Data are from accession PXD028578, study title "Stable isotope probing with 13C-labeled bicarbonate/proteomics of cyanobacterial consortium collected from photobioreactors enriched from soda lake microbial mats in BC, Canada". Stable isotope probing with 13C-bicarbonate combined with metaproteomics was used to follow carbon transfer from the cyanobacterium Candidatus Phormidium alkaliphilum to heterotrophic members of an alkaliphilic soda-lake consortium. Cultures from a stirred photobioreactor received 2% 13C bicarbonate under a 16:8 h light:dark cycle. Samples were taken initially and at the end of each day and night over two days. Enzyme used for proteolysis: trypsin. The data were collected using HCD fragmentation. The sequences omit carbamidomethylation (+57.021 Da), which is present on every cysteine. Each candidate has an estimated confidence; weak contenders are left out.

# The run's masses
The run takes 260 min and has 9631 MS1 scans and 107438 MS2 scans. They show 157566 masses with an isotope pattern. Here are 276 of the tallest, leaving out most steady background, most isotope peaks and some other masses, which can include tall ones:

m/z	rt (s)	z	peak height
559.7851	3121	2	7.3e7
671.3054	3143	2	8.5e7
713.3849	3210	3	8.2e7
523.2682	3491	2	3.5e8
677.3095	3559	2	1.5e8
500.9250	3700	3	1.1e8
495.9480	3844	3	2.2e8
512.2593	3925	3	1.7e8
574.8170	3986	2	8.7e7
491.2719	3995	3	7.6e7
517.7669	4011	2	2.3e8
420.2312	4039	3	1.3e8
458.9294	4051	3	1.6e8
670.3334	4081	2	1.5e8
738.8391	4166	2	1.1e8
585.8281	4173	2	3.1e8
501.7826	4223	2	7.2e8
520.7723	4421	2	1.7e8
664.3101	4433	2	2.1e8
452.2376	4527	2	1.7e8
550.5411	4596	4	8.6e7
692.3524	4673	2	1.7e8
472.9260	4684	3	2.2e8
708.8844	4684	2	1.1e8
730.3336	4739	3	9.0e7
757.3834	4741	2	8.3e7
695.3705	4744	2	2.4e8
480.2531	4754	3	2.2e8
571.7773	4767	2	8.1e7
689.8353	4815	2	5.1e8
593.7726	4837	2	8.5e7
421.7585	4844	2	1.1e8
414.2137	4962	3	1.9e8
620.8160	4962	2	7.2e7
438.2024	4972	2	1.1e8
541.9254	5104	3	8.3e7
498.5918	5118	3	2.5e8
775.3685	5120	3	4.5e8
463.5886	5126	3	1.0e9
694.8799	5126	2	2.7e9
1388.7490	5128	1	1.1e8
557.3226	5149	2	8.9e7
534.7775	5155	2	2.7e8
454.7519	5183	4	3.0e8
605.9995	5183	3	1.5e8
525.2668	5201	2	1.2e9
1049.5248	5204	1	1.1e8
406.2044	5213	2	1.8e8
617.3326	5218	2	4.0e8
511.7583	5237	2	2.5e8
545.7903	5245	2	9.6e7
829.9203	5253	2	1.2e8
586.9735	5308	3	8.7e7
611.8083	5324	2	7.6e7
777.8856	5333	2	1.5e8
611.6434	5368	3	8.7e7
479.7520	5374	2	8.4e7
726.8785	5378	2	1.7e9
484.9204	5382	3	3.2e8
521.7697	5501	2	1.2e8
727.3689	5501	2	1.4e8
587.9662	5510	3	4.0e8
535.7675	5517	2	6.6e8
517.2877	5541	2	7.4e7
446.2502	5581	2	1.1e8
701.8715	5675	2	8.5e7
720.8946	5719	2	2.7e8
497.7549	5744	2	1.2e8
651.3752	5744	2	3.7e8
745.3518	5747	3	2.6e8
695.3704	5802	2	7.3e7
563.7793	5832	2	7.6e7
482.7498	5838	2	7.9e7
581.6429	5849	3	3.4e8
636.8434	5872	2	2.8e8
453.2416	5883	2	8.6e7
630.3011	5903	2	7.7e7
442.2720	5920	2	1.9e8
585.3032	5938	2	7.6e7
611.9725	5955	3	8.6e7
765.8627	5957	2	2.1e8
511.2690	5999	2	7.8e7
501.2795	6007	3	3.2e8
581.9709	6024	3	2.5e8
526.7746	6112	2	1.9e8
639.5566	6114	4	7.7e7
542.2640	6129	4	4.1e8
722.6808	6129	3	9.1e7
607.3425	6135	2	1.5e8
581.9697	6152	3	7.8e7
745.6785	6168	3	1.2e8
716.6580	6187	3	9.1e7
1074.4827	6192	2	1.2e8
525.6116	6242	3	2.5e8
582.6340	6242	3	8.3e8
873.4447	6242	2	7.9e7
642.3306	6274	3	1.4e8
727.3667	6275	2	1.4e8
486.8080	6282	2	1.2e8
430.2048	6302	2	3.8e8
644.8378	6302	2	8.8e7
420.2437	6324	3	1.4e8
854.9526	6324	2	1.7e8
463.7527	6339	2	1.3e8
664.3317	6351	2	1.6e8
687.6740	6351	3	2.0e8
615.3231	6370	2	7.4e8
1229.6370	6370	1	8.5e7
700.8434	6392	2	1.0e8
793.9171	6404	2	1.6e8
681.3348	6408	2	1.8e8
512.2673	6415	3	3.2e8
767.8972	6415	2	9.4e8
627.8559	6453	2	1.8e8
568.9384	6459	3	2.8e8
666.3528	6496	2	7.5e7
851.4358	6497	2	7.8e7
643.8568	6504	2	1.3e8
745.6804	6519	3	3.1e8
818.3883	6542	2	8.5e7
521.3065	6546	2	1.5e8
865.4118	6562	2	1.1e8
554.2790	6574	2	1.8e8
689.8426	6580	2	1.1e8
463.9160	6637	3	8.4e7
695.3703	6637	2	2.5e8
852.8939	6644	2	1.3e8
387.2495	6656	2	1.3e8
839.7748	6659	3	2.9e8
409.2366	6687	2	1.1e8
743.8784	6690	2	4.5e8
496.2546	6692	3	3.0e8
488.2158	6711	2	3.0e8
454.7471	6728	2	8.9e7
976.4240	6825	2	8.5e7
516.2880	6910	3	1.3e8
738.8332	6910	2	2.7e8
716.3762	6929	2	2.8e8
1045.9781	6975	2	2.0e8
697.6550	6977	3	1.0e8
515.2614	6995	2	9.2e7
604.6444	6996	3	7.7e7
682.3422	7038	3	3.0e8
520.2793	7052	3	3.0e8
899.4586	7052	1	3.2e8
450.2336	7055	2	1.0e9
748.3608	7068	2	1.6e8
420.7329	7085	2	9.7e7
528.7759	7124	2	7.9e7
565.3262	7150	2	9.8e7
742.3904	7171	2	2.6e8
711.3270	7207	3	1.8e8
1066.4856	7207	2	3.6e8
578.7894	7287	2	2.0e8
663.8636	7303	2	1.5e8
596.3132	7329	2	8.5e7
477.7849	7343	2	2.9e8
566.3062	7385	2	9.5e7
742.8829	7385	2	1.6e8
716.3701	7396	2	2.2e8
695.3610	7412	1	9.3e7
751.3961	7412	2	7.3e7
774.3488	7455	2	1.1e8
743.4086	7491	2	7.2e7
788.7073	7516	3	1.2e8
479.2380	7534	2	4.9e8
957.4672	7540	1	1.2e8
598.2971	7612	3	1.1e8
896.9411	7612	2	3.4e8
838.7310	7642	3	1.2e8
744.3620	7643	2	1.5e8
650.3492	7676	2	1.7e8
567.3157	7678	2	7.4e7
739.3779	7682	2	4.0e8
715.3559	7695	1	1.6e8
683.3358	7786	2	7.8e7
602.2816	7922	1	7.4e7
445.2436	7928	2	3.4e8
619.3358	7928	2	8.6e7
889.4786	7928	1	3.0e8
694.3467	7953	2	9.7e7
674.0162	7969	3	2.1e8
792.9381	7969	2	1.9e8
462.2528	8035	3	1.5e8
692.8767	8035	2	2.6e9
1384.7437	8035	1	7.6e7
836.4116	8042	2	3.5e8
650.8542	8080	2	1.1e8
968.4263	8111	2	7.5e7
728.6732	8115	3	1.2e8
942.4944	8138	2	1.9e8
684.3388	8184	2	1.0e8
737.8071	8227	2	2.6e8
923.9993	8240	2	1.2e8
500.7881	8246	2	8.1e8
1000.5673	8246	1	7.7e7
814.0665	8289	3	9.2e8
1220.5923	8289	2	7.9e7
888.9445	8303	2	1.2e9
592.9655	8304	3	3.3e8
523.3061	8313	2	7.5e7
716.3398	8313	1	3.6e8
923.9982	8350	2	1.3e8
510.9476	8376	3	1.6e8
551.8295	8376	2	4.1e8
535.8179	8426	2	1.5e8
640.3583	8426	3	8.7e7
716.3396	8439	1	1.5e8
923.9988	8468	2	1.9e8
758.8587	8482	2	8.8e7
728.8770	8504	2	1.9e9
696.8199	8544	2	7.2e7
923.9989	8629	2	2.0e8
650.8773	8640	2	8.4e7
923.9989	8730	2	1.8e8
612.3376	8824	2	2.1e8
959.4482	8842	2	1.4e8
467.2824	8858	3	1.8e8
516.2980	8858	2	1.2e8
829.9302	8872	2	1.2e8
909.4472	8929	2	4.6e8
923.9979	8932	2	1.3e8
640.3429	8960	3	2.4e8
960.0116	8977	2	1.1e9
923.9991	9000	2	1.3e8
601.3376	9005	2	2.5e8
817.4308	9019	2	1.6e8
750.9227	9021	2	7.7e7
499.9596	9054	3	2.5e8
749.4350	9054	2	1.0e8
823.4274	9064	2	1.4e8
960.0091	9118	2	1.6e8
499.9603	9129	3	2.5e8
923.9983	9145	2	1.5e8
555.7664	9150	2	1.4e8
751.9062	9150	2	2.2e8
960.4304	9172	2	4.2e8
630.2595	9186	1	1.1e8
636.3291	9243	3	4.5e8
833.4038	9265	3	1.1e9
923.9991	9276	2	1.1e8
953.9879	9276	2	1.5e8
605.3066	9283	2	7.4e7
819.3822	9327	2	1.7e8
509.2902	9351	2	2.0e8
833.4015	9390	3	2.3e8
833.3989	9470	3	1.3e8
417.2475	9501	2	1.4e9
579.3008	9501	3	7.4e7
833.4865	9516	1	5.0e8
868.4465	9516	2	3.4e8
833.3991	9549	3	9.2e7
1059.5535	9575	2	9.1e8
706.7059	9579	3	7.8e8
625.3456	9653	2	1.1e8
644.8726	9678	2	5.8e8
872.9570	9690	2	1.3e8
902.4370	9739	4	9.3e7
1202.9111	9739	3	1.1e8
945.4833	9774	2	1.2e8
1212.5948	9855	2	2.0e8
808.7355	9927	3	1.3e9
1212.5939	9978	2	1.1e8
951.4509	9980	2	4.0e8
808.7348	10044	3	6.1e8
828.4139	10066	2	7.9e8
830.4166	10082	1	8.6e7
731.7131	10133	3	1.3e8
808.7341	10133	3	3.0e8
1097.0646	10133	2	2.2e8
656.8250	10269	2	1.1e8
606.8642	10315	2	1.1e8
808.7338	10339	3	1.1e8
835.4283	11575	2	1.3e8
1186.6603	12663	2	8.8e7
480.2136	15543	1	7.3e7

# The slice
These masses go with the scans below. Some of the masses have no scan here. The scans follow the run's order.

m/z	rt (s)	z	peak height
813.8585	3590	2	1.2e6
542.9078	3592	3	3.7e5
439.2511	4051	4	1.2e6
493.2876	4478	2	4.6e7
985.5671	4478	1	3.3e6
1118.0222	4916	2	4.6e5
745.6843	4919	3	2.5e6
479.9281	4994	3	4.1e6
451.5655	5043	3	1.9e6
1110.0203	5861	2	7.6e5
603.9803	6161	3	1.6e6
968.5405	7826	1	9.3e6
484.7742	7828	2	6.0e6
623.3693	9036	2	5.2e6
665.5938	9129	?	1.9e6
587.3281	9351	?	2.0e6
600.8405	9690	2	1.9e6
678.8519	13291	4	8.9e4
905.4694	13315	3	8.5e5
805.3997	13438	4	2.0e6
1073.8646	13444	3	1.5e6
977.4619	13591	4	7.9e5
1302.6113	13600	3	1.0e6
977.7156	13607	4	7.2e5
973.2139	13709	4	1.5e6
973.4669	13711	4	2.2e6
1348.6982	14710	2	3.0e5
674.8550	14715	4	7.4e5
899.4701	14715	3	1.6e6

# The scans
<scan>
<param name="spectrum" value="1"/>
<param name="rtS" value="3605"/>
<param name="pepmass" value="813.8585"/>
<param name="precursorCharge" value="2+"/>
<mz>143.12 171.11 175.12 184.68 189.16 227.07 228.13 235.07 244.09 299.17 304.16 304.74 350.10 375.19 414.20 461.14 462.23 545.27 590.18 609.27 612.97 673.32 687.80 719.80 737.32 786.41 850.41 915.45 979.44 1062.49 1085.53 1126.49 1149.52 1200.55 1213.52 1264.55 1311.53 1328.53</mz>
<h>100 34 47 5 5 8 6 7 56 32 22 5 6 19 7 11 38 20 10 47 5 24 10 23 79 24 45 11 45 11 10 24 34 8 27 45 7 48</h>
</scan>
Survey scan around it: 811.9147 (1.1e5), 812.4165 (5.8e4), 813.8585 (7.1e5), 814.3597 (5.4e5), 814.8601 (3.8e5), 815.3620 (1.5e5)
Suggested sequence: AVQDSM(+15.99)ELQM(+15.99)SAER
Estimated confidence: high, 99%
Explained peaks: 143.12 -> a2 | 171.11 -> b2 | 175.12 -> y1 | 228.13 -> int(VQ) | 235.07 -> int(SM(+15.99)) | 244.09 -> int(QD) | 299.17 -> b3 | 304.16 -> y2 | 350.10 -> int(DSM(+15.99)) | 375.19 -> y3 | 414.20 -> b4 | 462.23 -> y4 | 545.27 -> y5-CH4SO | 609.27 -> y5 | 673.32 -> y6-CH4SO | 719.80 -> y12-H2O^2 | 737.32 -> y6 | 786.41 -> y7-CH4SO | 850.41 -> y7 | 915.45 -> y8-CH4SO | 979.44 -> y8 | 1062.49 -> y9-CH4SO | 1126.49 -> y9 | 1149.52 -> y10-CH4SO | 1213.52 -> y10 | 1264.55 -> y11-CH4SO | 1311.53 -> y11-NH3 | 1328.53 -> y11

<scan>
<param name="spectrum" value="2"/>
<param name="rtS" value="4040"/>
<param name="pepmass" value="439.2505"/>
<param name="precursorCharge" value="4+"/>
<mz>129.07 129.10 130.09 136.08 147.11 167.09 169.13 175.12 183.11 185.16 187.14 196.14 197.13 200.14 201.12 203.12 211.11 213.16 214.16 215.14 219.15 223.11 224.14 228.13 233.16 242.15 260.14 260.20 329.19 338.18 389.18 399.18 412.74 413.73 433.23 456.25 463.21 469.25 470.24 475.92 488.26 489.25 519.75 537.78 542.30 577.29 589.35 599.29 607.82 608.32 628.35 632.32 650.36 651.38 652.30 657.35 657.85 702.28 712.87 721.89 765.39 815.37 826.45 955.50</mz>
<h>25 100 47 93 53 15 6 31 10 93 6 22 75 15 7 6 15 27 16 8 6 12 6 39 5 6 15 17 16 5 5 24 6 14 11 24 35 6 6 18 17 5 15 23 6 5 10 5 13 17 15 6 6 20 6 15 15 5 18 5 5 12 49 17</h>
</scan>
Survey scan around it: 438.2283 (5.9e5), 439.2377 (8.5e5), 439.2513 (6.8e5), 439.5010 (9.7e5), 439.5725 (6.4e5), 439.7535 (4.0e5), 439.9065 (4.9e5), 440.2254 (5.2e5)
Suggested sequence: VLVQVMKEPTGNKGPR at M+1
Estimated confidence: high, 99%
Explained peaks: 175.12 -> y1 | 185.16 -> a2 | 213.16 -> b2 | 329.19 -> y3 | 389.18 -> int(MKE) | 413.73 -> y8^2 | 469.25 -> y9-H2O^2 | 542.30 -> y10^2 | 607.82 -> y11^2 | 608.32 -> y11^2 isotope | 628.35 -> y6 | 657.35 -> y12^2 | 657.85 -> y12^2 isotope | 712.87 -> y13-NH3^2 | 826.45 -> y8 | 955.50 -> y9

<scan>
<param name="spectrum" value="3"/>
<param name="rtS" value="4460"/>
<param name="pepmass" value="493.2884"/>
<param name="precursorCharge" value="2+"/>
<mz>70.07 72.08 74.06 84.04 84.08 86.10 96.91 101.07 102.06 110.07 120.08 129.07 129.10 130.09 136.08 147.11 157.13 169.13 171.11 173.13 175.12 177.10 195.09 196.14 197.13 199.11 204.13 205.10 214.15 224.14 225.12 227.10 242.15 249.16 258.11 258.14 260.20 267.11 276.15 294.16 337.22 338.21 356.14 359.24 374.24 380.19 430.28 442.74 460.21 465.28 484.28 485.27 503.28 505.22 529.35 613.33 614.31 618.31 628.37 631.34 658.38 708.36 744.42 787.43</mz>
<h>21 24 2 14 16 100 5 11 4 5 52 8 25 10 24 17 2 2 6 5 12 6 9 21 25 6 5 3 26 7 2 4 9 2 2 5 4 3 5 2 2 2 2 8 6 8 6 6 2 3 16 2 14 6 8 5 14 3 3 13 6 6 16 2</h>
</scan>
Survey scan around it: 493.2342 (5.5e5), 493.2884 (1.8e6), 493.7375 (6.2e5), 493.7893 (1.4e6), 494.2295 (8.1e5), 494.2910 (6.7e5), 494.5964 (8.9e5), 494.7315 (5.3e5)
Suggested sequence: QILQENLK
Estimated confidence: fairly high, 95%
Explained peaks: 84.04 -> immonium E-H2O | 84.08 -> immonium K-NH3 | 86.10 -> immonium L/I | 101.07 -> a1 | 102.06 -> immonium E | 129.10 -> y1-H2O | 130.09 -> y1-NH3 | 147.11 -> y1 | 214.15 -> a2 | 224.14 -> b2-H2O | 225.12 -> b2-NH3 | 242.15 -> b2 | 258.11 -> int(QE) | 260.20 -> y2 | 337.22 -> b3-H2O | 338.21 -> b3-NH3 | 374.24 -> y3 | 465.28 -> b4-H2O | 484.28 -> p-H2O^2 | 485.27 -> y4-H2O | 503.28 -> y4 | 613.33 -> y5-H2O | 614.31 -> y5-NH3 | 631.34 -> y5 | 708.36 -> b6-H2O | 744.42 -> y6

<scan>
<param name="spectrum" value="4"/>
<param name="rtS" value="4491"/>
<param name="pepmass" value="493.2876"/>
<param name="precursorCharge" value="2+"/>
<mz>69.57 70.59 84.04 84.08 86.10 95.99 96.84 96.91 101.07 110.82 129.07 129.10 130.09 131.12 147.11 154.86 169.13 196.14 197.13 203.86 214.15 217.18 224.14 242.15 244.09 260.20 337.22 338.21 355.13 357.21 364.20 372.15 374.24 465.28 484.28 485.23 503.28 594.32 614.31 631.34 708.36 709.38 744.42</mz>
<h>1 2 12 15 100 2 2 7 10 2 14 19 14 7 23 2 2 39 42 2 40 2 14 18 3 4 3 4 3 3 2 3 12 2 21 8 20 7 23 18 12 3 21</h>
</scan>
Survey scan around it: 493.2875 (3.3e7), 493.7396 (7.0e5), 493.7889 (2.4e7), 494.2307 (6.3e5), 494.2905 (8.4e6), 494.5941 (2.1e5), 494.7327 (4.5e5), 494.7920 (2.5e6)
Same precursor as scan 3. The peaks in common include scan 3's b2, y1, y2, y3, y4, y5 and y6.
Suggested sequence: QILQENLK
Estimated confidence: fairly high, 95%
Explained peaks: 84.04 -> immonium E-H2O | 84.08 -> immonium K-NH3 | 86.10 -> immonium L/I | 101.07 -> a1 | 129.10 -> y1-H2O | 130.09 -> y1-NH3 | 147.11 -> y1 | 214.15 -> a2 | 224.14 -> b2-H2O | 242.15 -> b2 | 244.09 -> int(EN) | 260.20 -> y2 | 337.22 -> b3-H2O | 338.21 -> b3-NH3 | 357.21 -> y3-NH3 | 364.20 -> y6-NH3^2 | 372.15 -> int(QEN) | 374.24 -> y3 | 465.28 -> b4-H2O | 484.28 -> p-H2O^2 | 485.23 -> int(LQEN) | 503.28 -> y4 | 594.32 -> b5-H2O | 614.31 -> y5-NH3 | 631.34 -> y5 | 708.36 -> b6-H2O | 744.42 -> y6

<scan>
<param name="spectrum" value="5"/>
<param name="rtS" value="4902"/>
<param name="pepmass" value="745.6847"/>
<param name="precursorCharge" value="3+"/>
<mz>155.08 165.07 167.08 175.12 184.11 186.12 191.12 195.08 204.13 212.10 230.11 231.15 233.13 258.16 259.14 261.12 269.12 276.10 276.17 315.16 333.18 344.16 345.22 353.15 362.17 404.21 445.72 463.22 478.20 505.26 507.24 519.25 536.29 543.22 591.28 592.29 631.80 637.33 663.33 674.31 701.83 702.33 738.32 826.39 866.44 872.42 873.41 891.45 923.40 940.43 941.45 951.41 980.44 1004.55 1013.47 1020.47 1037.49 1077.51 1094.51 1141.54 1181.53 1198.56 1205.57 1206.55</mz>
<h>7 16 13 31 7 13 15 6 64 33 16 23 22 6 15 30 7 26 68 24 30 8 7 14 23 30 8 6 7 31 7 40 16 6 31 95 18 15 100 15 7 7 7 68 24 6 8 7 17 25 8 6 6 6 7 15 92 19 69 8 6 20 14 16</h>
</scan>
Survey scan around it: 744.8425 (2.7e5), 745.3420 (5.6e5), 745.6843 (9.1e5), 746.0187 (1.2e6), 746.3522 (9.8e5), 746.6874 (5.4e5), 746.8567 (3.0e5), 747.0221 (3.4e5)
Suggested sequence: KFPYTTQM(+15.99)QGPNYASTAEGK
Estimated confidence: high, 99%
Explained peaks: 155.08 -> int(GP) | 184.11 -> int(PN-CO) | 186.12 -> y2-H2O | 204.13 -> y2 | 212.10 -> int(PN) | 230.11 -> int(TQ) | 233.13 -> int(PY-CO) | 258.16 -> b2-H2O | 259.14 -> b2-NH3 | 261.12 -> int(PY) | 269.12 -> int(GPN) | 276.10 -> int(QM(+15.99)) | 276.17 -> b2 | 315.16 -> y3-H2O | 333.18 -> y3 | 344.16 -> int(PYT-H2O) | 345.22 -> a3 | 362.17 -> int(PYT) | 404.21 -> y4 | 463.22 -> int(PYTT) | 478.20 -> int(TTQM(+15.99)) | 505.26 -> y5 | 507.24 -> b8^2 | 519.25 -> y10^2 | 536.29 -> b4 | 591.28 -> b10-NH3^2 | 592.29 -> y6 | 637.33 -> b5 | 663.33 -> y7 | 826.39 -> y8 | 866.44 -> b7 | 923.40 -> y9-NH3 | 940.43 -> y9 | 980.44 -> y18^2 | 1013.47 -> b8 | 1020.47 -> y10-NH3 | 1037.49 -> y10 | 1094.51 -> y11 | 1141.54 -> b9 | 1181.53 -> b10-NH3 | 1198.56 -> b10

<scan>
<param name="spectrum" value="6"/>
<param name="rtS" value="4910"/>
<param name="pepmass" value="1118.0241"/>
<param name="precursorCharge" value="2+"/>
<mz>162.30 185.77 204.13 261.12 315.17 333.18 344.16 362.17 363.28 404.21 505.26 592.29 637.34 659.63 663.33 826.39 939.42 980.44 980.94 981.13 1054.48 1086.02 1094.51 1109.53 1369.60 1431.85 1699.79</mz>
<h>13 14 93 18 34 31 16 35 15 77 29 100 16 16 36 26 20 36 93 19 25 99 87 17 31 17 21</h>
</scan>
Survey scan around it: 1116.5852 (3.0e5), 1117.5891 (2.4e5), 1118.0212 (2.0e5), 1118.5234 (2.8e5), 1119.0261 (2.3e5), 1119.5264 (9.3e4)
The same neutral mass as scan 5, in a different charge state and at about the same time. Shared peaks include that scan's y3, y4, y5, y6, y7, y8, y11 and y18^2.
Suggested sequence: KFPYTTQM(+15.99)QGPNYASTAEGK
Estimated confidence: high, 99%
Explained peaks: 204.13 -> y2 | 261.12 -> int(PY) | 315.17 -> y3-H2O | 333.18 -> y3 | 362.17 -> int(PYT) | 404.21 -> y4 | 505.26 -> y5 | 592.29 -> y6 | 637.34 -> b5 | 663.33 -> y7 | 826.39 -> y8 | 980.44 -> y18^2 | 1086.02 -> p-CH4SO^2 | 1094.51 -> y11 | 1369.60 -> y13

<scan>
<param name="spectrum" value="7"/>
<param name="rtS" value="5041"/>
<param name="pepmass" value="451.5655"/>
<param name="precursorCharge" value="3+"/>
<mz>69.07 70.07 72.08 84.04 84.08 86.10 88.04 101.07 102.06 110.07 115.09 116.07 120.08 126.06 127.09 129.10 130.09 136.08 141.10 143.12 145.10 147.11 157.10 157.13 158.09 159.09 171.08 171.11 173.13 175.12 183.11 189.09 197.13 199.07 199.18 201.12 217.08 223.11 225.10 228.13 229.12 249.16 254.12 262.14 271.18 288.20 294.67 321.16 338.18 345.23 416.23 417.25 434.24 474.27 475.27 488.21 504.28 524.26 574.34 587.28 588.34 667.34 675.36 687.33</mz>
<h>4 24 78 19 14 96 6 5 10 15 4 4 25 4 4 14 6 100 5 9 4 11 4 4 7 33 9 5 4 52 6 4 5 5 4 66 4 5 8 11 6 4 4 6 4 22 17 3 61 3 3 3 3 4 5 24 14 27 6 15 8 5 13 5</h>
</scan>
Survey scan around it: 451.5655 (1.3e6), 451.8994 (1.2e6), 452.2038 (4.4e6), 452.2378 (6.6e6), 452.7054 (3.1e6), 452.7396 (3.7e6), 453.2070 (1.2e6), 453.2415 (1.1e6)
Suggested sequence: DRTDVVYSEIR
Estimated confidence: high, 99%
Explained peaks: 72.08 -> immonium V | 84.04 -> immonium E-H2O | 86.10 -> immonium L/I | 88.04 -> a1 | 102.06 -> immonium E | 136.08 -> immonium Y | 158.09 -> y1-NH3 | 175.12 -> y1 | 189.09 -> int(TD-CO) | 199.07 -> int(TD-H2O) | 217.08 -> int(TD) | 254.12 -> b2-H2O | 271.18 -> y2-NH3 | 288.20 -> y2 | 417.25 -> y3 | 488.21 -> b4 | 504.28 -> y4 | 587.28 -> b5 | 667.34 -> y5

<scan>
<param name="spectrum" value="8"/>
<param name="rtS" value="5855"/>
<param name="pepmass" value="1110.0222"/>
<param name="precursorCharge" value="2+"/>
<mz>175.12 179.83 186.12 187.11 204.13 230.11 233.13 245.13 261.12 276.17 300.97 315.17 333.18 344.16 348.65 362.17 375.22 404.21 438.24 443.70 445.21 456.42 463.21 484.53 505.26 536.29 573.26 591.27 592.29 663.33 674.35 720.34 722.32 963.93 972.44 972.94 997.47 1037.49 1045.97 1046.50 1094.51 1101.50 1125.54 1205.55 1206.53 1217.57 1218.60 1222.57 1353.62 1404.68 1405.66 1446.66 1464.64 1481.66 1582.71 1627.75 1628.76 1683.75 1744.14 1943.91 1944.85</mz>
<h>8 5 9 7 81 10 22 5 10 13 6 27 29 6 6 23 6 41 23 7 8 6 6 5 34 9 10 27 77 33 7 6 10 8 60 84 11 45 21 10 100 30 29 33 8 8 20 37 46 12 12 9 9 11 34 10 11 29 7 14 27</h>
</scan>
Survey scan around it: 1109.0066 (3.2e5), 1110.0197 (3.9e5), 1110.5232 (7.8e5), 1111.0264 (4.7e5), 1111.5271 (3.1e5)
Relative to scan 5, this peptide measures about 16.00 Da lighter. Shared peaks include scan 5's y2, y3, y4, y5, y6, y7, y10 and y11. Shifted by that mass, divided by the ion's charge: scan 5's b8 to 997.47, b9 to 1125.54, y18^2 to 972.44.
Suggested sequence: KFPYTTQMQGPNYASTAEGK
Estimated confidence: high, 99%
Explained peaks: 186.12 -> y2-H2O | 187.11 -> y2-NH3 | 204.13 -> y2 | 230.11 -> int(TQ) | 233.13 -> int(PY-CO) | 245.13 -> int(FP) | 261.12 -> int(PY) | 276.17 -> b2 | 315.17 -> y3-H2O | 333.18 -> y3 | 344.16 -> int(PYT-H2O) | 362.17 -> int(PYT) | 404.21 -> y4 | 505.26 -> y5 | 536.29 -> b4 | 591.27 -> int(PYTTQ) | 592.29 -> y6 | 663.33 -> y7 | 722.32 -> int(PYTTQM) | 963.93 -> y18-NH3^2 | 972.44 -> y18^2 | 972.94 -> y18^2 isotope | 997.47 -> b8 | 1037.49 -> y10 | 1045.97 -> y19^2 | 1094.51 -> y11 | 1101.50 -> p-NH3^2 | 1125.54 -> b9 | 1205.55 -> y12-NH3 | 1222.57 -> y12 | 1353.62 -> y13 | 1464.64 -> y14-NH3 | 1481.66 -> y14 | 1582.71 -> y15 | 1627.75 -> b14 | 1628.76 -> b14 isotope | 1683.75 -> y16

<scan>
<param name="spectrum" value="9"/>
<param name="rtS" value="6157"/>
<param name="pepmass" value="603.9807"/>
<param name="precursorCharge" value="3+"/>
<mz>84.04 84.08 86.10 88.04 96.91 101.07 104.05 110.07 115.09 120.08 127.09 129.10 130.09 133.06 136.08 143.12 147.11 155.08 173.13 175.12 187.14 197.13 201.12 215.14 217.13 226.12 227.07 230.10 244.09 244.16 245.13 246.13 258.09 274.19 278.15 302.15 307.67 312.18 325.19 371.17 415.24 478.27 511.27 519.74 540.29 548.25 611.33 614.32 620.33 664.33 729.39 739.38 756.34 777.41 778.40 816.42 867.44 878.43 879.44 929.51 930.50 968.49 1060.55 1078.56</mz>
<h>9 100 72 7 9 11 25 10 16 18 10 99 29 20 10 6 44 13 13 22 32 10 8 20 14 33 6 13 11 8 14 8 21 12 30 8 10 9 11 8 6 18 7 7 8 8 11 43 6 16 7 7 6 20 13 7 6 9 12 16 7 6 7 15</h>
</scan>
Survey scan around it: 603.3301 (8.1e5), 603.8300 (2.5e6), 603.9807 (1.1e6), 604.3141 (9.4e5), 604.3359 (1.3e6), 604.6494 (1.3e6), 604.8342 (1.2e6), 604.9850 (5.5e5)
Suggested sequence: LSPCLTGLTQQAHEVR
Estimated confidence: high, 99%
Explained peaks: 84.04 -> immonium E-H2O | 86.10 -> immonium L/I | 101.07 -> immonium Q | 110.07 -> immonium H | 173.13 -> a2 | 175.12 -> y1 | 201.12 -> b2 | 274.19 -> y2 | 540.29 -> y4 | 611.33 -> y5 | 620.33 -> y11^2 | 739.38 -> y6 | 867.44 -> y7 | 968.49 -> y8

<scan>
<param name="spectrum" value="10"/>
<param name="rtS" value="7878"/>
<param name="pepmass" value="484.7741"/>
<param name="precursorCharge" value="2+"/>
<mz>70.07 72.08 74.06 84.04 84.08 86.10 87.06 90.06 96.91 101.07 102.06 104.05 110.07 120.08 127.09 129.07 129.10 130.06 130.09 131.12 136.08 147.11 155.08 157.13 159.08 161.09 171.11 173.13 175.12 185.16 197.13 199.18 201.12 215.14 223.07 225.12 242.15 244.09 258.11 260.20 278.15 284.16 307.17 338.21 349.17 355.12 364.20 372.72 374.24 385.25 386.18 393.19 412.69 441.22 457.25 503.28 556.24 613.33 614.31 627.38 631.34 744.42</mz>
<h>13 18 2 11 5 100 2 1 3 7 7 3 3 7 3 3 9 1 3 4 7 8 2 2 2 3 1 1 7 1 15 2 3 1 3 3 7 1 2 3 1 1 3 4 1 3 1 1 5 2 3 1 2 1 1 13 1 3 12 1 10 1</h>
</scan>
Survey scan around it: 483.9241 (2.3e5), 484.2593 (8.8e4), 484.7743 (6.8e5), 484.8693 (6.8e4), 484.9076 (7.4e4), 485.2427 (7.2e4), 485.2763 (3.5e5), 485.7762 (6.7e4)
Relative to scan 4, the neutral mass is about 17.03 Da lighter. The peaks in common include that scan's y1, y2, y3, y4, y5 and y6. Moved by the same mass: that scan's b2 to 225.12.
Suggested sequence: (-17.03)-QILQENLK
Estimated confidence: fairly high, 95%
Explained peaks: 84.04 -> a1 | 84.08 -> immonium K-NH3 | 86.10 -> immonium L/I | 87.06 -> immonium N | 101.07 -> immonium Q | 102.06 -> immonium E | 129.10 -> y1-H2O | 130.09 -> y1-NH3 | 147.11 -> y1 | 197.13 -> a2 | 225.12 -> b2 | 242.15 -> int(LQ) | 244.09 -> int(EN) | 258.11 -> int(QE) | 260.20 -> y2 | 307.17 -> y5-H2O^2 | 338.21 -> b3 | 364.20 -> y6-NH3^2 | 372.72 -> y6^2 | 374.24 -> y3 | 503.28 -> y4 | 613.33 -> y5-H2O | 614.31 -> y5-NH3 | 631.34 -> y5 | 744.42 -> y6

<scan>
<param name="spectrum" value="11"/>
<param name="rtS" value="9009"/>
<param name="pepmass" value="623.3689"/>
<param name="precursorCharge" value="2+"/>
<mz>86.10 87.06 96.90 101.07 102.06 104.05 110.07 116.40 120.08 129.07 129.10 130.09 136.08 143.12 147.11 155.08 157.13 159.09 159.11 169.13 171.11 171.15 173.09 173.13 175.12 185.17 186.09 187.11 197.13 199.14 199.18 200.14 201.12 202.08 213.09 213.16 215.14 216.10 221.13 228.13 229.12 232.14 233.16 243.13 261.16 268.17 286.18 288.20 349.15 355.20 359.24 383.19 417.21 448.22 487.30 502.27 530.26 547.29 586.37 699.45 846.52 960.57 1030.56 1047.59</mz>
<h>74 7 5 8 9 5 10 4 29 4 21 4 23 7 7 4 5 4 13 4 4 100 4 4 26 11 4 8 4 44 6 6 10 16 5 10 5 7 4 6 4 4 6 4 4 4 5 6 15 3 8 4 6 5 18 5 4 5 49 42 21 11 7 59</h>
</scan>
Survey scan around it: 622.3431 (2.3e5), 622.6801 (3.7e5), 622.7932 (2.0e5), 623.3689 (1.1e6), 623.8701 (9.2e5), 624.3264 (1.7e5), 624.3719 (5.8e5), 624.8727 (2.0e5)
Suggested sequence: VVSNFIVQALR
Estimated confidence: high, 99%
Explained peaks: 86.10 -> immonium L/I | 87.06 -> immonium N | 101.07 -> immonium Q | 120.08 -> immonium F | 159.11 -> int(VS-CO) | 171.15 -> a2 | 175.12 -> y1 | 185.17 -> int(IV-CO) | 187.11 -> int(VS) | 199.14 -> b2 | 200.14 -> int(VQ-CO) | 202.08 -> int(SN) | 213.16 -> int(IV) | 228.13 -> int(VQ) | 233.16 -> int(FI-CO) | 261.16 -> int(FI) | 268.17 -> b3-H2O | 286.18 -> b3 | 288.20 -> y2 | 349.15 -> int(SNF) | 359.24 -> y3 | 383.19 -> b4-NH3 | 448.22 -> int(VSNF) | 487.30 -> y4 | 530.26 -> b5-NH3 | 547.29 -> b5 | 586.37 -> y5 | 699.45 -> y6 | 846.52 -> y7 | 960.57 -> y8 | 1030.56 -> y9-NH3 | 1047.59 -> y9

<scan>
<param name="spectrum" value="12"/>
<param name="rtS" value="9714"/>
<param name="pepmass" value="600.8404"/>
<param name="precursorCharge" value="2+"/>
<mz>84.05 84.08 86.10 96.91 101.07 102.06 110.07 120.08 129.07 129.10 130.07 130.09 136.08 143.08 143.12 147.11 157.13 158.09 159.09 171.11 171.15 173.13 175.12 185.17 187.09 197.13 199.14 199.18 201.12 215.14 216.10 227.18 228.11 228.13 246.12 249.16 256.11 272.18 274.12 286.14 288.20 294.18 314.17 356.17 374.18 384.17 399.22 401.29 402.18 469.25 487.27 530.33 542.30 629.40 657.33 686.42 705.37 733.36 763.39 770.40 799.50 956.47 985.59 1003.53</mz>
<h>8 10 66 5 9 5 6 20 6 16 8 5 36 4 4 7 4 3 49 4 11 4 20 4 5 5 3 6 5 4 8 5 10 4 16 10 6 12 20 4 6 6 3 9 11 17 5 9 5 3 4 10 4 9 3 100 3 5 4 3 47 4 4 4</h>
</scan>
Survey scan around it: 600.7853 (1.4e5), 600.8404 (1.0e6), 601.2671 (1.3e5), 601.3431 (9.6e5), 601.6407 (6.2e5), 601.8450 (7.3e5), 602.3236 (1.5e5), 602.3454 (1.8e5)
Suggested sequence: GASWLGVELIR
Estimated confidence: high, 99%
Explained peaks: 84.05 -> immonium E-H2O | 86.10 -> immonium L/I | 101.07 -> a2 | 102.06 -> immonium E | 129.07 -> b2 | 143.12 -> int(LG-CO) | 158.09 -> y1-NH3 | 159.09 -> immonium W | 171.11 -> int(LG) | 175.12 -> y1 | 199.18 -> int(LI-CO) | 216.10 -> b3 | 227.18 -> int(LI) | 246.12 -> int(SW-CO) | 256.11 -> int(SW-H2O) | 274.12 -> int(SW) | 286.14 -> int(GVE) | 288.20 -> y2 | 374.18 -> a4 | 384.17 -> b4-H2O | 399.22 -> int(LGVE) | 401.29 -> y3 | 402.18 -> b4 | 530.33 -> y4 | 629.40 -> y5 | 686.42 -> y6 | 799.50 -> y7

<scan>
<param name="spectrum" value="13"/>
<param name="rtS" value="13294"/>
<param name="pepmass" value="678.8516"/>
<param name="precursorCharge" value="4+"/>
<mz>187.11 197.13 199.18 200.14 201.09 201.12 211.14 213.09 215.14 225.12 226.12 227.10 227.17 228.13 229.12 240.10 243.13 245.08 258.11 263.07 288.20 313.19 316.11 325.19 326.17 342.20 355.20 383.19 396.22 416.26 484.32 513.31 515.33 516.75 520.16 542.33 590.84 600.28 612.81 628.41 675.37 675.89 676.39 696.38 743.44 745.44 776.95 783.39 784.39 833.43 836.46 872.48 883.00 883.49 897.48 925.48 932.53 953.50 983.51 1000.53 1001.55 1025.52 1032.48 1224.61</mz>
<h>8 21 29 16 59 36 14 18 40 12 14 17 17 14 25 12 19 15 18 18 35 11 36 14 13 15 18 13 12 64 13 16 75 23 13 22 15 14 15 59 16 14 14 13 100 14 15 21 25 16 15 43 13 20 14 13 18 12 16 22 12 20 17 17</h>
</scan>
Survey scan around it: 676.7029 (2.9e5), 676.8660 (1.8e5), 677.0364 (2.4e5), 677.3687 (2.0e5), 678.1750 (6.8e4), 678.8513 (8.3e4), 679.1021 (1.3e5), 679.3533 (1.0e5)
Suggested sequence: AEDPEKILEQAIIDM(+15.99)QEDLVQLR
Estimated confidence: high, 99%
Explained peaks: 199.18 -> int(IL-CO) | 200.14 -> int(VQ-CO) | 201.09 -> b2 | 201.12 -> int(ID-CO) | 213.09 -> int(DP) | 215.14 -> int(LE-CO) | 225.12 -> int(LE-H2O) | 227.10 -> int(PE) | 227.17 -> int(IL) | 228.13 -> int(VQ) | 229.12 -> int(ID) | 240.10 -> int(EQ-H2O) | 243.13 -> int(LE) | 245.08 -> int(ED) | 258.11 -> int(EQ) | 263.07 -> int(DM(+15.99)) | 288.20 -> y2 | 313.19 -> int(QAI) | 316.11 -> b3 | 342.20 -> int(IID) | 355.20 -> int(PEK) | 383.19 -> b7-H2O^2 | 416.26 -> y3 | 515.33 -> y4 | 612.81 -> b11^2 | 628.41 -> y5 | 743.44 -> y6 | 783.39 -> b7 | 872.48 -> y7 | 983.51 -> y8-NH3 | 1025.52 -> b9 | 1224.61 -> b11

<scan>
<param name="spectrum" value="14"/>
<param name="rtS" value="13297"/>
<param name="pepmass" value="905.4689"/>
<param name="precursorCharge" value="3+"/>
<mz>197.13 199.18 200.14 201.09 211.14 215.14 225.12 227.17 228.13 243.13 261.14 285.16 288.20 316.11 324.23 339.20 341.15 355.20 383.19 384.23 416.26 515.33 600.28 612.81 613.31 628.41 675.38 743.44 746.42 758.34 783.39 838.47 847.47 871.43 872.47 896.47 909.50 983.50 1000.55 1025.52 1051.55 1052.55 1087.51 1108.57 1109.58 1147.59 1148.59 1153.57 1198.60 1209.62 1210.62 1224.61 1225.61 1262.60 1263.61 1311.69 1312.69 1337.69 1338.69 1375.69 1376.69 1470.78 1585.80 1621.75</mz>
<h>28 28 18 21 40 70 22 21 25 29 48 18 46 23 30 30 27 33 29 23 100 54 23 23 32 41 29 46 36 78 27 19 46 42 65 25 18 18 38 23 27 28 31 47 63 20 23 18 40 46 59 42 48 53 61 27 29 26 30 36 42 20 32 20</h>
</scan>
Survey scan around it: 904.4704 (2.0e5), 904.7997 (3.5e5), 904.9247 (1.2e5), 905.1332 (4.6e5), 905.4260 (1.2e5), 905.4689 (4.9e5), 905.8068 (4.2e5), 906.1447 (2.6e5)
Suggested sequence: AEDPEKILEQAIIDM(+15.99)QEDLVQLR at M+2
Estimated confidence: high, 99%
Explained peaks: 201.09 -> b2 | 288.20 -> y2 | 316.11 -> b3 | 355.20 -> int(PEK) | 383.19 -> b7-H2O^2 | 416.26 -> y3 | 515.33 -> y4 | 612.81 -> b11^2 | 613.31 -> b11^2 isotope | 628.41 -> y5 | 743.44 -> y6 | 783.39 -> b7 | 872.47 -> y7 | 896.47 -> b8 | 983.50 -> y8-NH3 | 1000.55 -> y8 | 1025.52 -> b9 | 1147.59 -> y9 | 1148.59 -> y9 isotope | 1153.57 -> b10 | 1198.60 -> y10-CH4SO | 1224.61 -> b11 | 1225.61 -> b11 isotope | 1262.60 -> y10 | 1263.61 -> y10 isotope | 1311.69 -> y11-CH4SO | 1312.69 -> y11-CH4SO isotope | 1337.69 -> b12 | 1338.69 -> b12 isotope | 1375.69 -> y11 | 1376.69 -> y11 isotope | 1470.78 -> y12-H2O

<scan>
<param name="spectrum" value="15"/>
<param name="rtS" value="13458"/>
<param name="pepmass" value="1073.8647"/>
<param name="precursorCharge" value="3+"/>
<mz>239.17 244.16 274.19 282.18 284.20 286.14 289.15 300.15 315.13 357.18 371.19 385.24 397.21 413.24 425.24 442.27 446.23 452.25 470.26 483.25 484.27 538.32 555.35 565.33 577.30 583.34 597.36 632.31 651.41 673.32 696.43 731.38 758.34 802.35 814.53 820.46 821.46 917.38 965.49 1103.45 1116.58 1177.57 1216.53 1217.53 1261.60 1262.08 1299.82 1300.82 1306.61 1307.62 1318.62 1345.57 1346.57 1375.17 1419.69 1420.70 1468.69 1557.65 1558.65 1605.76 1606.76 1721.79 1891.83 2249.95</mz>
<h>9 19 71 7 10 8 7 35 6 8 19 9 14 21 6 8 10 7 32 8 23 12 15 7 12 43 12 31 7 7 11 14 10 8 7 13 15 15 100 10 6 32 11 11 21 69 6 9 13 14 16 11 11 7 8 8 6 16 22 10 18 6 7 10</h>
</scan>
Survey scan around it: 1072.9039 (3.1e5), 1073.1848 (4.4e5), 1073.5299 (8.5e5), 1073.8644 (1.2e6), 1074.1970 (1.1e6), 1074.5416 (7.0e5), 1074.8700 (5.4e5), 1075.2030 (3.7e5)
Suggested sequence: VALGEIIPALDFEEDGEIEPDPHVWGDVR at M+2
Estimated confidence: fairly high, 90%
Explained peaks: 274.19 -> y2 | 282.18 -> int(IPA) | 284.20 -> b3 | 300.15 -> int(LGE) | 371.19 -> int(ALGE) | 397.21 -> int(PALD) | 413.24 -> int(LGEI) | 442.27 -> a5 | 446.23 -> y4 | 452.25 -> b5-H2O | 470.26 -> b5 | 483.25 -> y8^2 | 555.35 -> a6 | 565.33 -> b6-H2O | 583.34 -> b6 | 632.31 -> y5 | 673.32 -> int(PALDFE) | 696.43 -> b7 | 731.38 -> y6 | 965.49 -> y8 | 1177.57 -> y10 | 1306.61 -> y11 | 1307.62 -> y11 isotope | 1419.69 -> y12 | 1420.70 -> y12 isotope | 1605.76 -> y14 | 1606.76 -> y14 isotope

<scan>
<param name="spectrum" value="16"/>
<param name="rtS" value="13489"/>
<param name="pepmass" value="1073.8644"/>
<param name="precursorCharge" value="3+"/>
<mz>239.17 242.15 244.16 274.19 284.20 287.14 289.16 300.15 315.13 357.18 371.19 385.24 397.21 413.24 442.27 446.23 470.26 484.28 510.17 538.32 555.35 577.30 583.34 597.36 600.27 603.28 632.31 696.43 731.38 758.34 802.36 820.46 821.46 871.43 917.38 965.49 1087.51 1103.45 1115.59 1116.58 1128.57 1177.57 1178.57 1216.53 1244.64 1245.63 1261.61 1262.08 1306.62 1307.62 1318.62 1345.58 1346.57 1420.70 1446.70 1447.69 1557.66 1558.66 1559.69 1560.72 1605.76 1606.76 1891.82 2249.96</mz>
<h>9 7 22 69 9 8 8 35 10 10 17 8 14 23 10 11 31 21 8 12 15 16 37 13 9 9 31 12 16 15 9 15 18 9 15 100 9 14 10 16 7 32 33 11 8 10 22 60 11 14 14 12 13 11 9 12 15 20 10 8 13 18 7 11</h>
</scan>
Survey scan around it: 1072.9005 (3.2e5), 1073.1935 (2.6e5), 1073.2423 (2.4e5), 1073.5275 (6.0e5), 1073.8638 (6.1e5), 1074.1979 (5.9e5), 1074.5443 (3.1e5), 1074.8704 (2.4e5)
Suggested sequence: VALGEIIPALDFEEDGEIEPDPHVWGDVR at M+2
Estimated confidence: fairly high, 90%
Explained peaks: 242.15 -> int(ALG) | 274.19 -> y2 | 284.20 -> b3 | 300.15 -> int(LGE) | 371.19 -> int(ALGE) | 397.21 -> int(PALD) | 413.24 -> int(LGEI) | 442.27 -> a5 | 446.23 -> y4 | 470.26 -> b5 | 555.35 -> a6 | 583.34 -> b6 | 632.31 -> y5 | 696.43 -> b7 | 731.38 -> y6 | 965.49 -> y8 | 1177.57 -> y10 | 1178.57 -> y10 isotope | 1306.62 -> y11 | 1307.62 -> y11 isotope | 1605.76 -> y14 | 1606.76 -> y14 isotope

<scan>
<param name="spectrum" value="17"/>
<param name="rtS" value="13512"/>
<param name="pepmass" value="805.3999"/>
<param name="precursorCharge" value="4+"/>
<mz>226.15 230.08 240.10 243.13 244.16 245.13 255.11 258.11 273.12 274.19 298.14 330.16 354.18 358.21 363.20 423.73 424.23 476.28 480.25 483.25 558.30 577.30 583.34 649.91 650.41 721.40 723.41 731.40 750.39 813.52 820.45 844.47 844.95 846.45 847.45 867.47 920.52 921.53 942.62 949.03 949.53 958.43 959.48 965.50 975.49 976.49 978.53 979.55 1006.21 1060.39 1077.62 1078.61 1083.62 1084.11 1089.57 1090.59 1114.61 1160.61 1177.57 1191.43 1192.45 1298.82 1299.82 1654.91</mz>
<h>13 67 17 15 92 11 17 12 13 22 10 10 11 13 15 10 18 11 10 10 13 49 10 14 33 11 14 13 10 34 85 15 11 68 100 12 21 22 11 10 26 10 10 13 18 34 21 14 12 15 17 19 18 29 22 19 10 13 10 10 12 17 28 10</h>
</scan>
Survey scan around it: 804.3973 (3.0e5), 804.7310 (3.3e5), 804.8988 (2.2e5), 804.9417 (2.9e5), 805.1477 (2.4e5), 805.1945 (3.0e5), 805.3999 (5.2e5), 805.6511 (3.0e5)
Suggested sequence: VALGEIIPALDFEEDGEIEPDPHVWGDVR at M+1
Estimated confidence: low, 60%
Explained peaks: 274.19 -> y2 | 483.25 -> y8^2 | 583.34 -> b6 | 965.50 -> y8 | 1177.57 -> y10

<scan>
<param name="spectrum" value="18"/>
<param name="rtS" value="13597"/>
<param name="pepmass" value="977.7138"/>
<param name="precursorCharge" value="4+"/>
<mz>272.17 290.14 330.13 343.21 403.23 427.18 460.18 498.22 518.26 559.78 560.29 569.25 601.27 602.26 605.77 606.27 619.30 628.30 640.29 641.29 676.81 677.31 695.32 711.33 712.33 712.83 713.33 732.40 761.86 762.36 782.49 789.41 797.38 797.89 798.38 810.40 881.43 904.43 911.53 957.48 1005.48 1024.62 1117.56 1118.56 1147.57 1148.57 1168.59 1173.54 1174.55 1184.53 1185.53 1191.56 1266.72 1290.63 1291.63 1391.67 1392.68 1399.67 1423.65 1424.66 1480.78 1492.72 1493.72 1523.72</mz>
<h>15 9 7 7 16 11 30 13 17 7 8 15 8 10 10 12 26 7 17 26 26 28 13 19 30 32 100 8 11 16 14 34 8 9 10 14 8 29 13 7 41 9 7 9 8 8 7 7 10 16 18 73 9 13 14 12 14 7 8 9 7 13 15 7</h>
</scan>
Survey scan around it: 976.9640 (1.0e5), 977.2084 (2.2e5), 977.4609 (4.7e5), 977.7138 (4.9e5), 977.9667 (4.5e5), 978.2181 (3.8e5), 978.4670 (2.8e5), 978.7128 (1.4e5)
Suggested sequence: M(+15.99)SPQPGVPAEEAAAAVAAESSTGTWTTVWTDGLTDLDR at M+3
Estimated confidence: fairly high, 90%
Explained peaks: 290.14 -> y2 | 330.13 -> int(AEE) | 403.23 -> y3 | 427.18 -> int(PAEE) | 460.18 -> b4 | 498.22 -> int(PAEEA) | 518.26 -> y4 | 569.25 -> int(PAEEAA) | 619.30 -> y5 | 695.32 -> b7-H2O | 713.33 -> b7 | 789.41 -> y7 | 904.43 -> y8 | 1005.48 -> y9 | 1173.54 -> y10-H2O | 1174.55 -> y10-H2O isotope | 1191.56 -> y10 | 1290.63 -> y11 | 1291.63 -> y11 isotope | 1391.67 -> y12 | 1392.68 -> y12 isotope | 1423.65 -> b15 | 1424.66 -> b15 isotope | 1492.72 -> y13 | 1493.72 -> y13 isotope

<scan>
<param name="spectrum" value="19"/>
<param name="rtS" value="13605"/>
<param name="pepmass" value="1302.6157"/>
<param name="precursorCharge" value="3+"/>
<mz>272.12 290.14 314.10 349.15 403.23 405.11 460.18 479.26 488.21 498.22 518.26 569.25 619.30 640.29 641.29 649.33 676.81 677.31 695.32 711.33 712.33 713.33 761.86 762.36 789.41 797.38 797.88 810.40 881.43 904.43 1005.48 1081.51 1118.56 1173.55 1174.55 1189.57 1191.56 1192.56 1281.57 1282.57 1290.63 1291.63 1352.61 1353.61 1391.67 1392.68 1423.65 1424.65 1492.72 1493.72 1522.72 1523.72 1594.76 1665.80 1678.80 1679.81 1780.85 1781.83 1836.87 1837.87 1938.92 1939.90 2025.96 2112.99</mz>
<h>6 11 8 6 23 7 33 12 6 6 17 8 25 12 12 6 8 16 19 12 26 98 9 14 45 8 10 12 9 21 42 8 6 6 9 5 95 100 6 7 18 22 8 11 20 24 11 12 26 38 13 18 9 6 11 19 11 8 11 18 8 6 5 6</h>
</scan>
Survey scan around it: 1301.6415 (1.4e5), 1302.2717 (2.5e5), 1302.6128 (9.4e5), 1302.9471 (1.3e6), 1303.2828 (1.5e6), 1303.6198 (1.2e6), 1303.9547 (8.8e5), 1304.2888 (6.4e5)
Suggested sequence: M(+15.99)SPQPGVPAEEAAAAVAAESSTGTWTTVWTDGLTDLDR at M+1
Estimated confidence: high, 99%
Explained peaks: 272.12 -> int(EAA) | 290.14 -> y2 | 403.23 -> y3 | 460.18 -> b4 | 479.26 -> int(PQPGV) | 498.22 -> int(PAEEA) | 518.26 -> y4 | 569.25 -> int(PAEEAA) | 619.30 -> y5 | 649.33 -> b7-CH4SO | 695.32 -> b7-H2O | 713.33 -> b7 | 789.41 -> y7 | 904.43 -> y8 | 1005.48 -> y9 | 1173.55 -> y10-H2O | 1174.55 -> y10-H2O isotope | 1191.56 -> y10 | 1192.56 -> y10 isotope | 1281.57 -> b13 | 1282.57 -> b13 isotope | 1290.63 -> y11 | 1291.63 -> y11 isotope | 1352.61 -> b14 | 1353.61 -> b14 isotope | 1391.67 -> y12 | 1392.68 -> y12 isotope | 1423.65 -> b15 | 1424.65 -> b15 isotope | 1492.72 -> y13 | 1493.72 -> y13 isotope | 1522.72 -> b16 | 1523.72 -> b16 isotope | 1665.80 -> y33-H2O^2 | 1678.80 -> y14 | 1679.81 -> y14 isotope | 1836.87 -> y16 | 1837.87 -> y16 isotope

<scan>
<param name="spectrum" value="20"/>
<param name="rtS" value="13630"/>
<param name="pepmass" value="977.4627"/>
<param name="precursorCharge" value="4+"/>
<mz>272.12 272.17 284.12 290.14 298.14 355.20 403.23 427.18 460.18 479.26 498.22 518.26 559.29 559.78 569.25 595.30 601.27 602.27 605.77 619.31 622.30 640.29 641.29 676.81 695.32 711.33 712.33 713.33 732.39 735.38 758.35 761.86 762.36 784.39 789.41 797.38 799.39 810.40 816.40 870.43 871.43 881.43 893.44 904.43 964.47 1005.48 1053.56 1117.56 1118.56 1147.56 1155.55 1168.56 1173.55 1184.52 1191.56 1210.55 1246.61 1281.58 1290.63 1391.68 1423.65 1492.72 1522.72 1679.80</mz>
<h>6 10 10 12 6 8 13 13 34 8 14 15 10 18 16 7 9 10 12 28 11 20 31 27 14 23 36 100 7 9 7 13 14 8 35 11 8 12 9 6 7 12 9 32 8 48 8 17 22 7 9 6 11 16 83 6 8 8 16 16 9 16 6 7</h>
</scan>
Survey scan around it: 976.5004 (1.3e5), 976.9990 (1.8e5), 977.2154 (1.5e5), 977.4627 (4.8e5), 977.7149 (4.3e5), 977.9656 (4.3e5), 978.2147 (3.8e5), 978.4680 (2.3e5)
Suggested sequence: M(+15.99)SPQPGVPAEEAAAAVAAESSTGTWTTVWTDGLTDLDR at M+2
Estimated confidence: high, 99%
Explained peaks: 272.12 -> int(EAA) | 290.14 -> y2 | 298.14 -> int(PAE) | 403.23 -> y3 | 427.18 -> int(PAEE) | 460.18 -> b4 | 479.26 -> int(PQPGV) | 498.22 -> int(PAEEA) | 518.26 -> y4 | 569.25 -> int(PAEEAA) | 619.31 -> y5 | 695.32 -> b7-H2O | 713.33 -> b7 | 732.39 -> y6 | 789.41 -> y7 | 881.43 -> b9 | 904.43 -> y8 | 1005.48 -> y9 | 1173.55 -> y10-H2O | 1191.56 -> y10 | 1210.55 -> b12 | 1281.58 -> b13 | 1290.63 -> y11 | 1391.68 -> y12 | 1423.65 -> b15 | 1492.72 -> y13 | 1522.72 -> b16

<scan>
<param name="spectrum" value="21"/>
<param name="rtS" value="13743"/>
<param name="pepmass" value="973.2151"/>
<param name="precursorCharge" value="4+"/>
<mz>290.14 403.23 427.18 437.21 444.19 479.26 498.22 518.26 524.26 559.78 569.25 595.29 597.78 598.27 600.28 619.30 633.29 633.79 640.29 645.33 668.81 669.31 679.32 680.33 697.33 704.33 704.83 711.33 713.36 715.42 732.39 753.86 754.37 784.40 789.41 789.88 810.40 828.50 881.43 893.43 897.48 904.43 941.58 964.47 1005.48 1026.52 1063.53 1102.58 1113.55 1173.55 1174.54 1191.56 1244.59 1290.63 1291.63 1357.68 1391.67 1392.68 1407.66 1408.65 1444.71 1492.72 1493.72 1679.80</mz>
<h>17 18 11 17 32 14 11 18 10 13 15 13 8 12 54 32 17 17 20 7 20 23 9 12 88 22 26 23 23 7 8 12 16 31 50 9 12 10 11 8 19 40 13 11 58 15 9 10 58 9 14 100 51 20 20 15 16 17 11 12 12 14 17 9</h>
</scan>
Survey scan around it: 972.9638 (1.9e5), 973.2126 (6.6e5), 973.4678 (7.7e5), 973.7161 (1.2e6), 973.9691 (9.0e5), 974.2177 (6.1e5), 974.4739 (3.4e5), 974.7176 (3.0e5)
Suggested sequence: MSPQPGVPAEEAAAAVAAESSTGTWTTVWTDGLTDLDR at M+1
Estimated confidence: fairly high, 90%
Explained peaks: 290.14 -> y2 | 403.23 -> y3 | 427.18 -> int(PAEE) | 444.19 -> b4 | 479.26 -> int(PQPGV) | 498.22 -> int(PAEEA) | 518.26 -> y4 | 569.25 -> int(PAEEAA) | 619.30 -> y5 | 679.32 -> b7-H2O | 680.33 -> b7-H2O isotope | 697.33 -> b7 | 732.39 -> y6 | 789.41 -> y7 | 904.43 -> y8 | 1005.48 -> y9 | 1173.55 -> y10-H2O | 1174.54 -> y10-NH3 | 1191.56 -> y10 | 1290.63 -> y11 | 1291.63 -> y11 isotope | 1391.67 -> y12 | 1392.68 -> y12 isotope | 1407.66 -> b15 | 1408.65 -> b15 isotope | 1492.72 -> y13 | 1493.72 -> y13 isotope

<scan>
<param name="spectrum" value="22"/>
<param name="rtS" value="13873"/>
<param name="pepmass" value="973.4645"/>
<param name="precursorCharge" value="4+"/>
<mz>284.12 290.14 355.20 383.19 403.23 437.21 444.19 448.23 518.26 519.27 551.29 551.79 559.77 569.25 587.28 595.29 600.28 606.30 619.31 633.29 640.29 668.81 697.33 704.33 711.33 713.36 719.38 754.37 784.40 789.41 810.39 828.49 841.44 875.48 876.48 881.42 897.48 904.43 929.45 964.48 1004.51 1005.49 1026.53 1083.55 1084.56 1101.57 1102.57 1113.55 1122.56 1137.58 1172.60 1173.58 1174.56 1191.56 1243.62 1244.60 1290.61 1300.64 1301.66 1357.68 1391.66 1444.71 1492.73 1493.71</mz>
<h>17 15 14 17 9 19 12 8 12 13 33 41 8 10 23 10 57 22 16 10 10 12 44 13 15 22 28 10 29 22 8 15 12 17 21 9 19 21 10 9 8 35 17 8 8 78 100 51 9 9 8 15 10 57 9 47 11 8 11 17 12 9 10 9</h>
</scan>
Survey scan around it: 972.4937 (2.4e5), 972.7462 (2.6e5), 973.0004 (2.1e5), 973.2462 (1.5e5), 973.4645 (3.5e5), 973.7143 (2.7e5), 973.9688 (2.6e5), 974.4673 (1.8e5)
Suggested sequence: MSPQPGVPAEEAAAAVAAESSTGTWTTVWTDGLTDLDR at M+2
Estimated confidence: fairly high, 90%
Explained peaks: 290.14 -> y2 | 403.23 -> y3 | 444.19 -> b4 | 518.26 -> y4 | 569.25 -> int(PAEEAA) | 587.28 -> y10-H2O^2 | 619.31 -> y5 | 697.33 -> b7 | 789.41 -> y7 | 881.42 -> y15-H2O^2 | 904.43 -> y8 | 1005.49 -> y9 | 1191.56 -> y10 | 1290.61 -> y11 | 1391.66 -> y12 | 1492.73 -> y13

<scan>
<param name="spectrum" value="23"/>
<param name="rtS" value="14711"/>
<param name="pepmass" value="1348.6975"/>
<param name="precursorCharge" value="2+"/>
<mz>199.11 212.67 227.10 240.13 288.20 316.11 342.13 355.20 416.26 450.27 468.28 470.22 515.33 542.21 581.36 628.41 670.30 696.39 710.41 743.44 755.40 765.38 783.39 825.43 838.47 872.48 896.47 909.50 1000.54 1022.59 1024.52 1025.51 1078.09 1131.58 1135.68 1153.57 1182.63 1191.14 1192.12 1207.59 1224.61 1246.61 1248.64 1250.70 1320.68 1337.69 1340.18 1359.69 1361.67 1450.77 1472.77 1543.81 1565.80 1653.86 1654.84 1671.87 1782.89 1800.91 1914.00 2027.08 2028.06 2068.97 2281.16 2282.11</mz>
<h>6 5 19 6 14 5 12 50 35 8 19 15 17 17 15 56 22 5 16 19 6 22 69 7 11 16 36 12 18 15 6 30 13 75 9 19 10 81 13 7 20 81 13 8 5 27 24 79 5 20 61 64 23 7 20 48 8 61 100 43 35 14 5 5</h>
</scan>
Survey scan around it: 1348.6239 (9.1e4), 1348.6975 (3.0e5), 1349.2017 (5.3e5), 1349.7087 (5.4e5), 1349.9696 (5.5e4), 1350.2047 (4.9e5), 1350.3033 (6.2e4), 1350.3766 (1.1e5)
Relative to scan 13, this peptide measures about 16.00 Da lighter. The peaks in common include that scan's b9, b11, y2, y3, y4, y5, y6 and y7.
Suggested sequence: AEDPEKILEQAIIDMQEDLVQLR
Estimated confidence: high, 99%
Explained peaks: 199.11 -> int(PE-CO) | 227.10 -> int(PE) | 288.20 -> y2 | 316.11 -> b3 | 342.13 -> int(EDP) | 355.20 -> int(PEK) | 416.26 -> y3 | 468.28 -> int(PEKI) | 470.22 -> int(DPEK) | 515.33 -> y4 | 542.21 -> b5 | 581.36 -> int(PEKIL) | 628.41 -> y5 | 670.30 -> b6 | 710.41 -> int(PEKILE) | 743.44 -> y6 | 755.40 -> a7 | 765.38 -> b7-H2O | 783.39 -> b7 | 872.48 -> y7 | 896.47 -> b8 | 1000.54 -> y8 | 1025.51 -> b9 | 1078.09 -> y18^2 | 1131.58 -> y9 | 1153.57 -> b10 | 1182.63 -> y20-NH3^2 | 1191.14 -> y20^2 | 1224.61 -> b11 | 1246.61 -> y10 | 1248.64 -> y21^2 | 1337.69 -> b12 | 1340.18 -> p-NH3^2 | 1359.69 -> y11 | 1450.77 -> b13 | 1472.77 -> y12 | 1543.81 -> y13 | 1565.80 -> b14 | 1653.86 -> y14-H2O | 1654.84 -> y14-NH3 | 1671.87 -> y14 | 1782.89 -> y15-H2O | 1800.91 -> y15 | 1914.00 -> y16 | 2027.08 -> y17 | 2068.97 -> b18

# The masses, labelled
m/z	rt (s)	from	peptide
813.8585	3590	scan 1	AVQDSM(+15.99)ELQM(+15.99)SAER
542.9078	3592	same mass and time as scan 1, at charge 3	AVQDSM(+15.99)ELQM(+15.99)SAER
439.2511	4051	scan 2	VLVQVMKEPTGNKGPR at M+1
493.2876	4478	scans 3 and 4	QILQENLK
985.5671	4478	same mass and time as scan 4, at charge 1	QILQENLK
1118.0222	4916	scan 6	KFPYTTQM(+15.99)QGPNYASTAEGK
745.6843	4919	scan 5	KFPYTTQM(+15.99)QGPNYASTAEGK
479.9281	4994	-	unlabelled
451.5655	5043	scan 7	DRTDVVYSEIR
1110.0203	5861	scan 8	KFPYTTQMQGPNYASTAEGK
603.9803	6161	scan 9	LSPCLTGLTQQAHEVR
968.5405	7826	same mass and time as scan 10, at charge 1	(-17.03)-QILQENLK
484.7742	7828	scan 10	(-17.03)-QILQENLK
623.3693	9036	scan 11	VVSNFIVQALR
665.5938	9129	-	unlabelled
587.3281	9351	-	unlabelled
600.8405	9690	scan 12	GASWLGVELIR
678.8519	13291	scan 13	AEDPEKILEQAIIDM(+15.99)QEDLVQLR
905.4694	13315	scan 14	AEDPEKILEQAIIDM(+15.99)QEDLVQLR at M+2
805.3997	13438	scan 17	VALGEIIPALDFEEDGEIEPDPHVWGDVR at M+1 (uncertain)
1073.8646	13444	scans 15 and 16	VALGEIIPALDFEEDGEIEPDPHVWGDVR at M+2
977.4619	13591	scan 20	M(+15.99)SPQPGVPAEEAAAAVAAESSTGTWTTVWTDGLTDLDR at M+2
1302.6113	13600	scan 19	M(+15.99)SPQPGVPAEEAAAAVAAESSTGTWTTVWTDGLTDLDR at M+1
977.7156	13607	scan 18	M(+15.99)SPQPGVPAEEAAAAVAAESSTGTWTTVWTDGLTDLDR at M+3
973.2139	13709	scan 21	MSPQPGVPAEEAAAAVAAESSTGTWTTVWTDGLTDLDR at M+1
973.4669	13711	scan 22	MSPQPGVPAEEAAAAVAAESSTGTWTTVWTDGLTDLDR at M+2
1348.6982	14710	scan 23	AEDPEKILEQAIIDMQEDLVQLR
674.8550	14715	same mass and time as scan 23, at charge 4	AEDPEKILEQAIIDMQEDLVQLR
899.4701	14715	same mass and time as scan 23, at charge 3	AEDPEKILEQAIIDMQEDLVQLR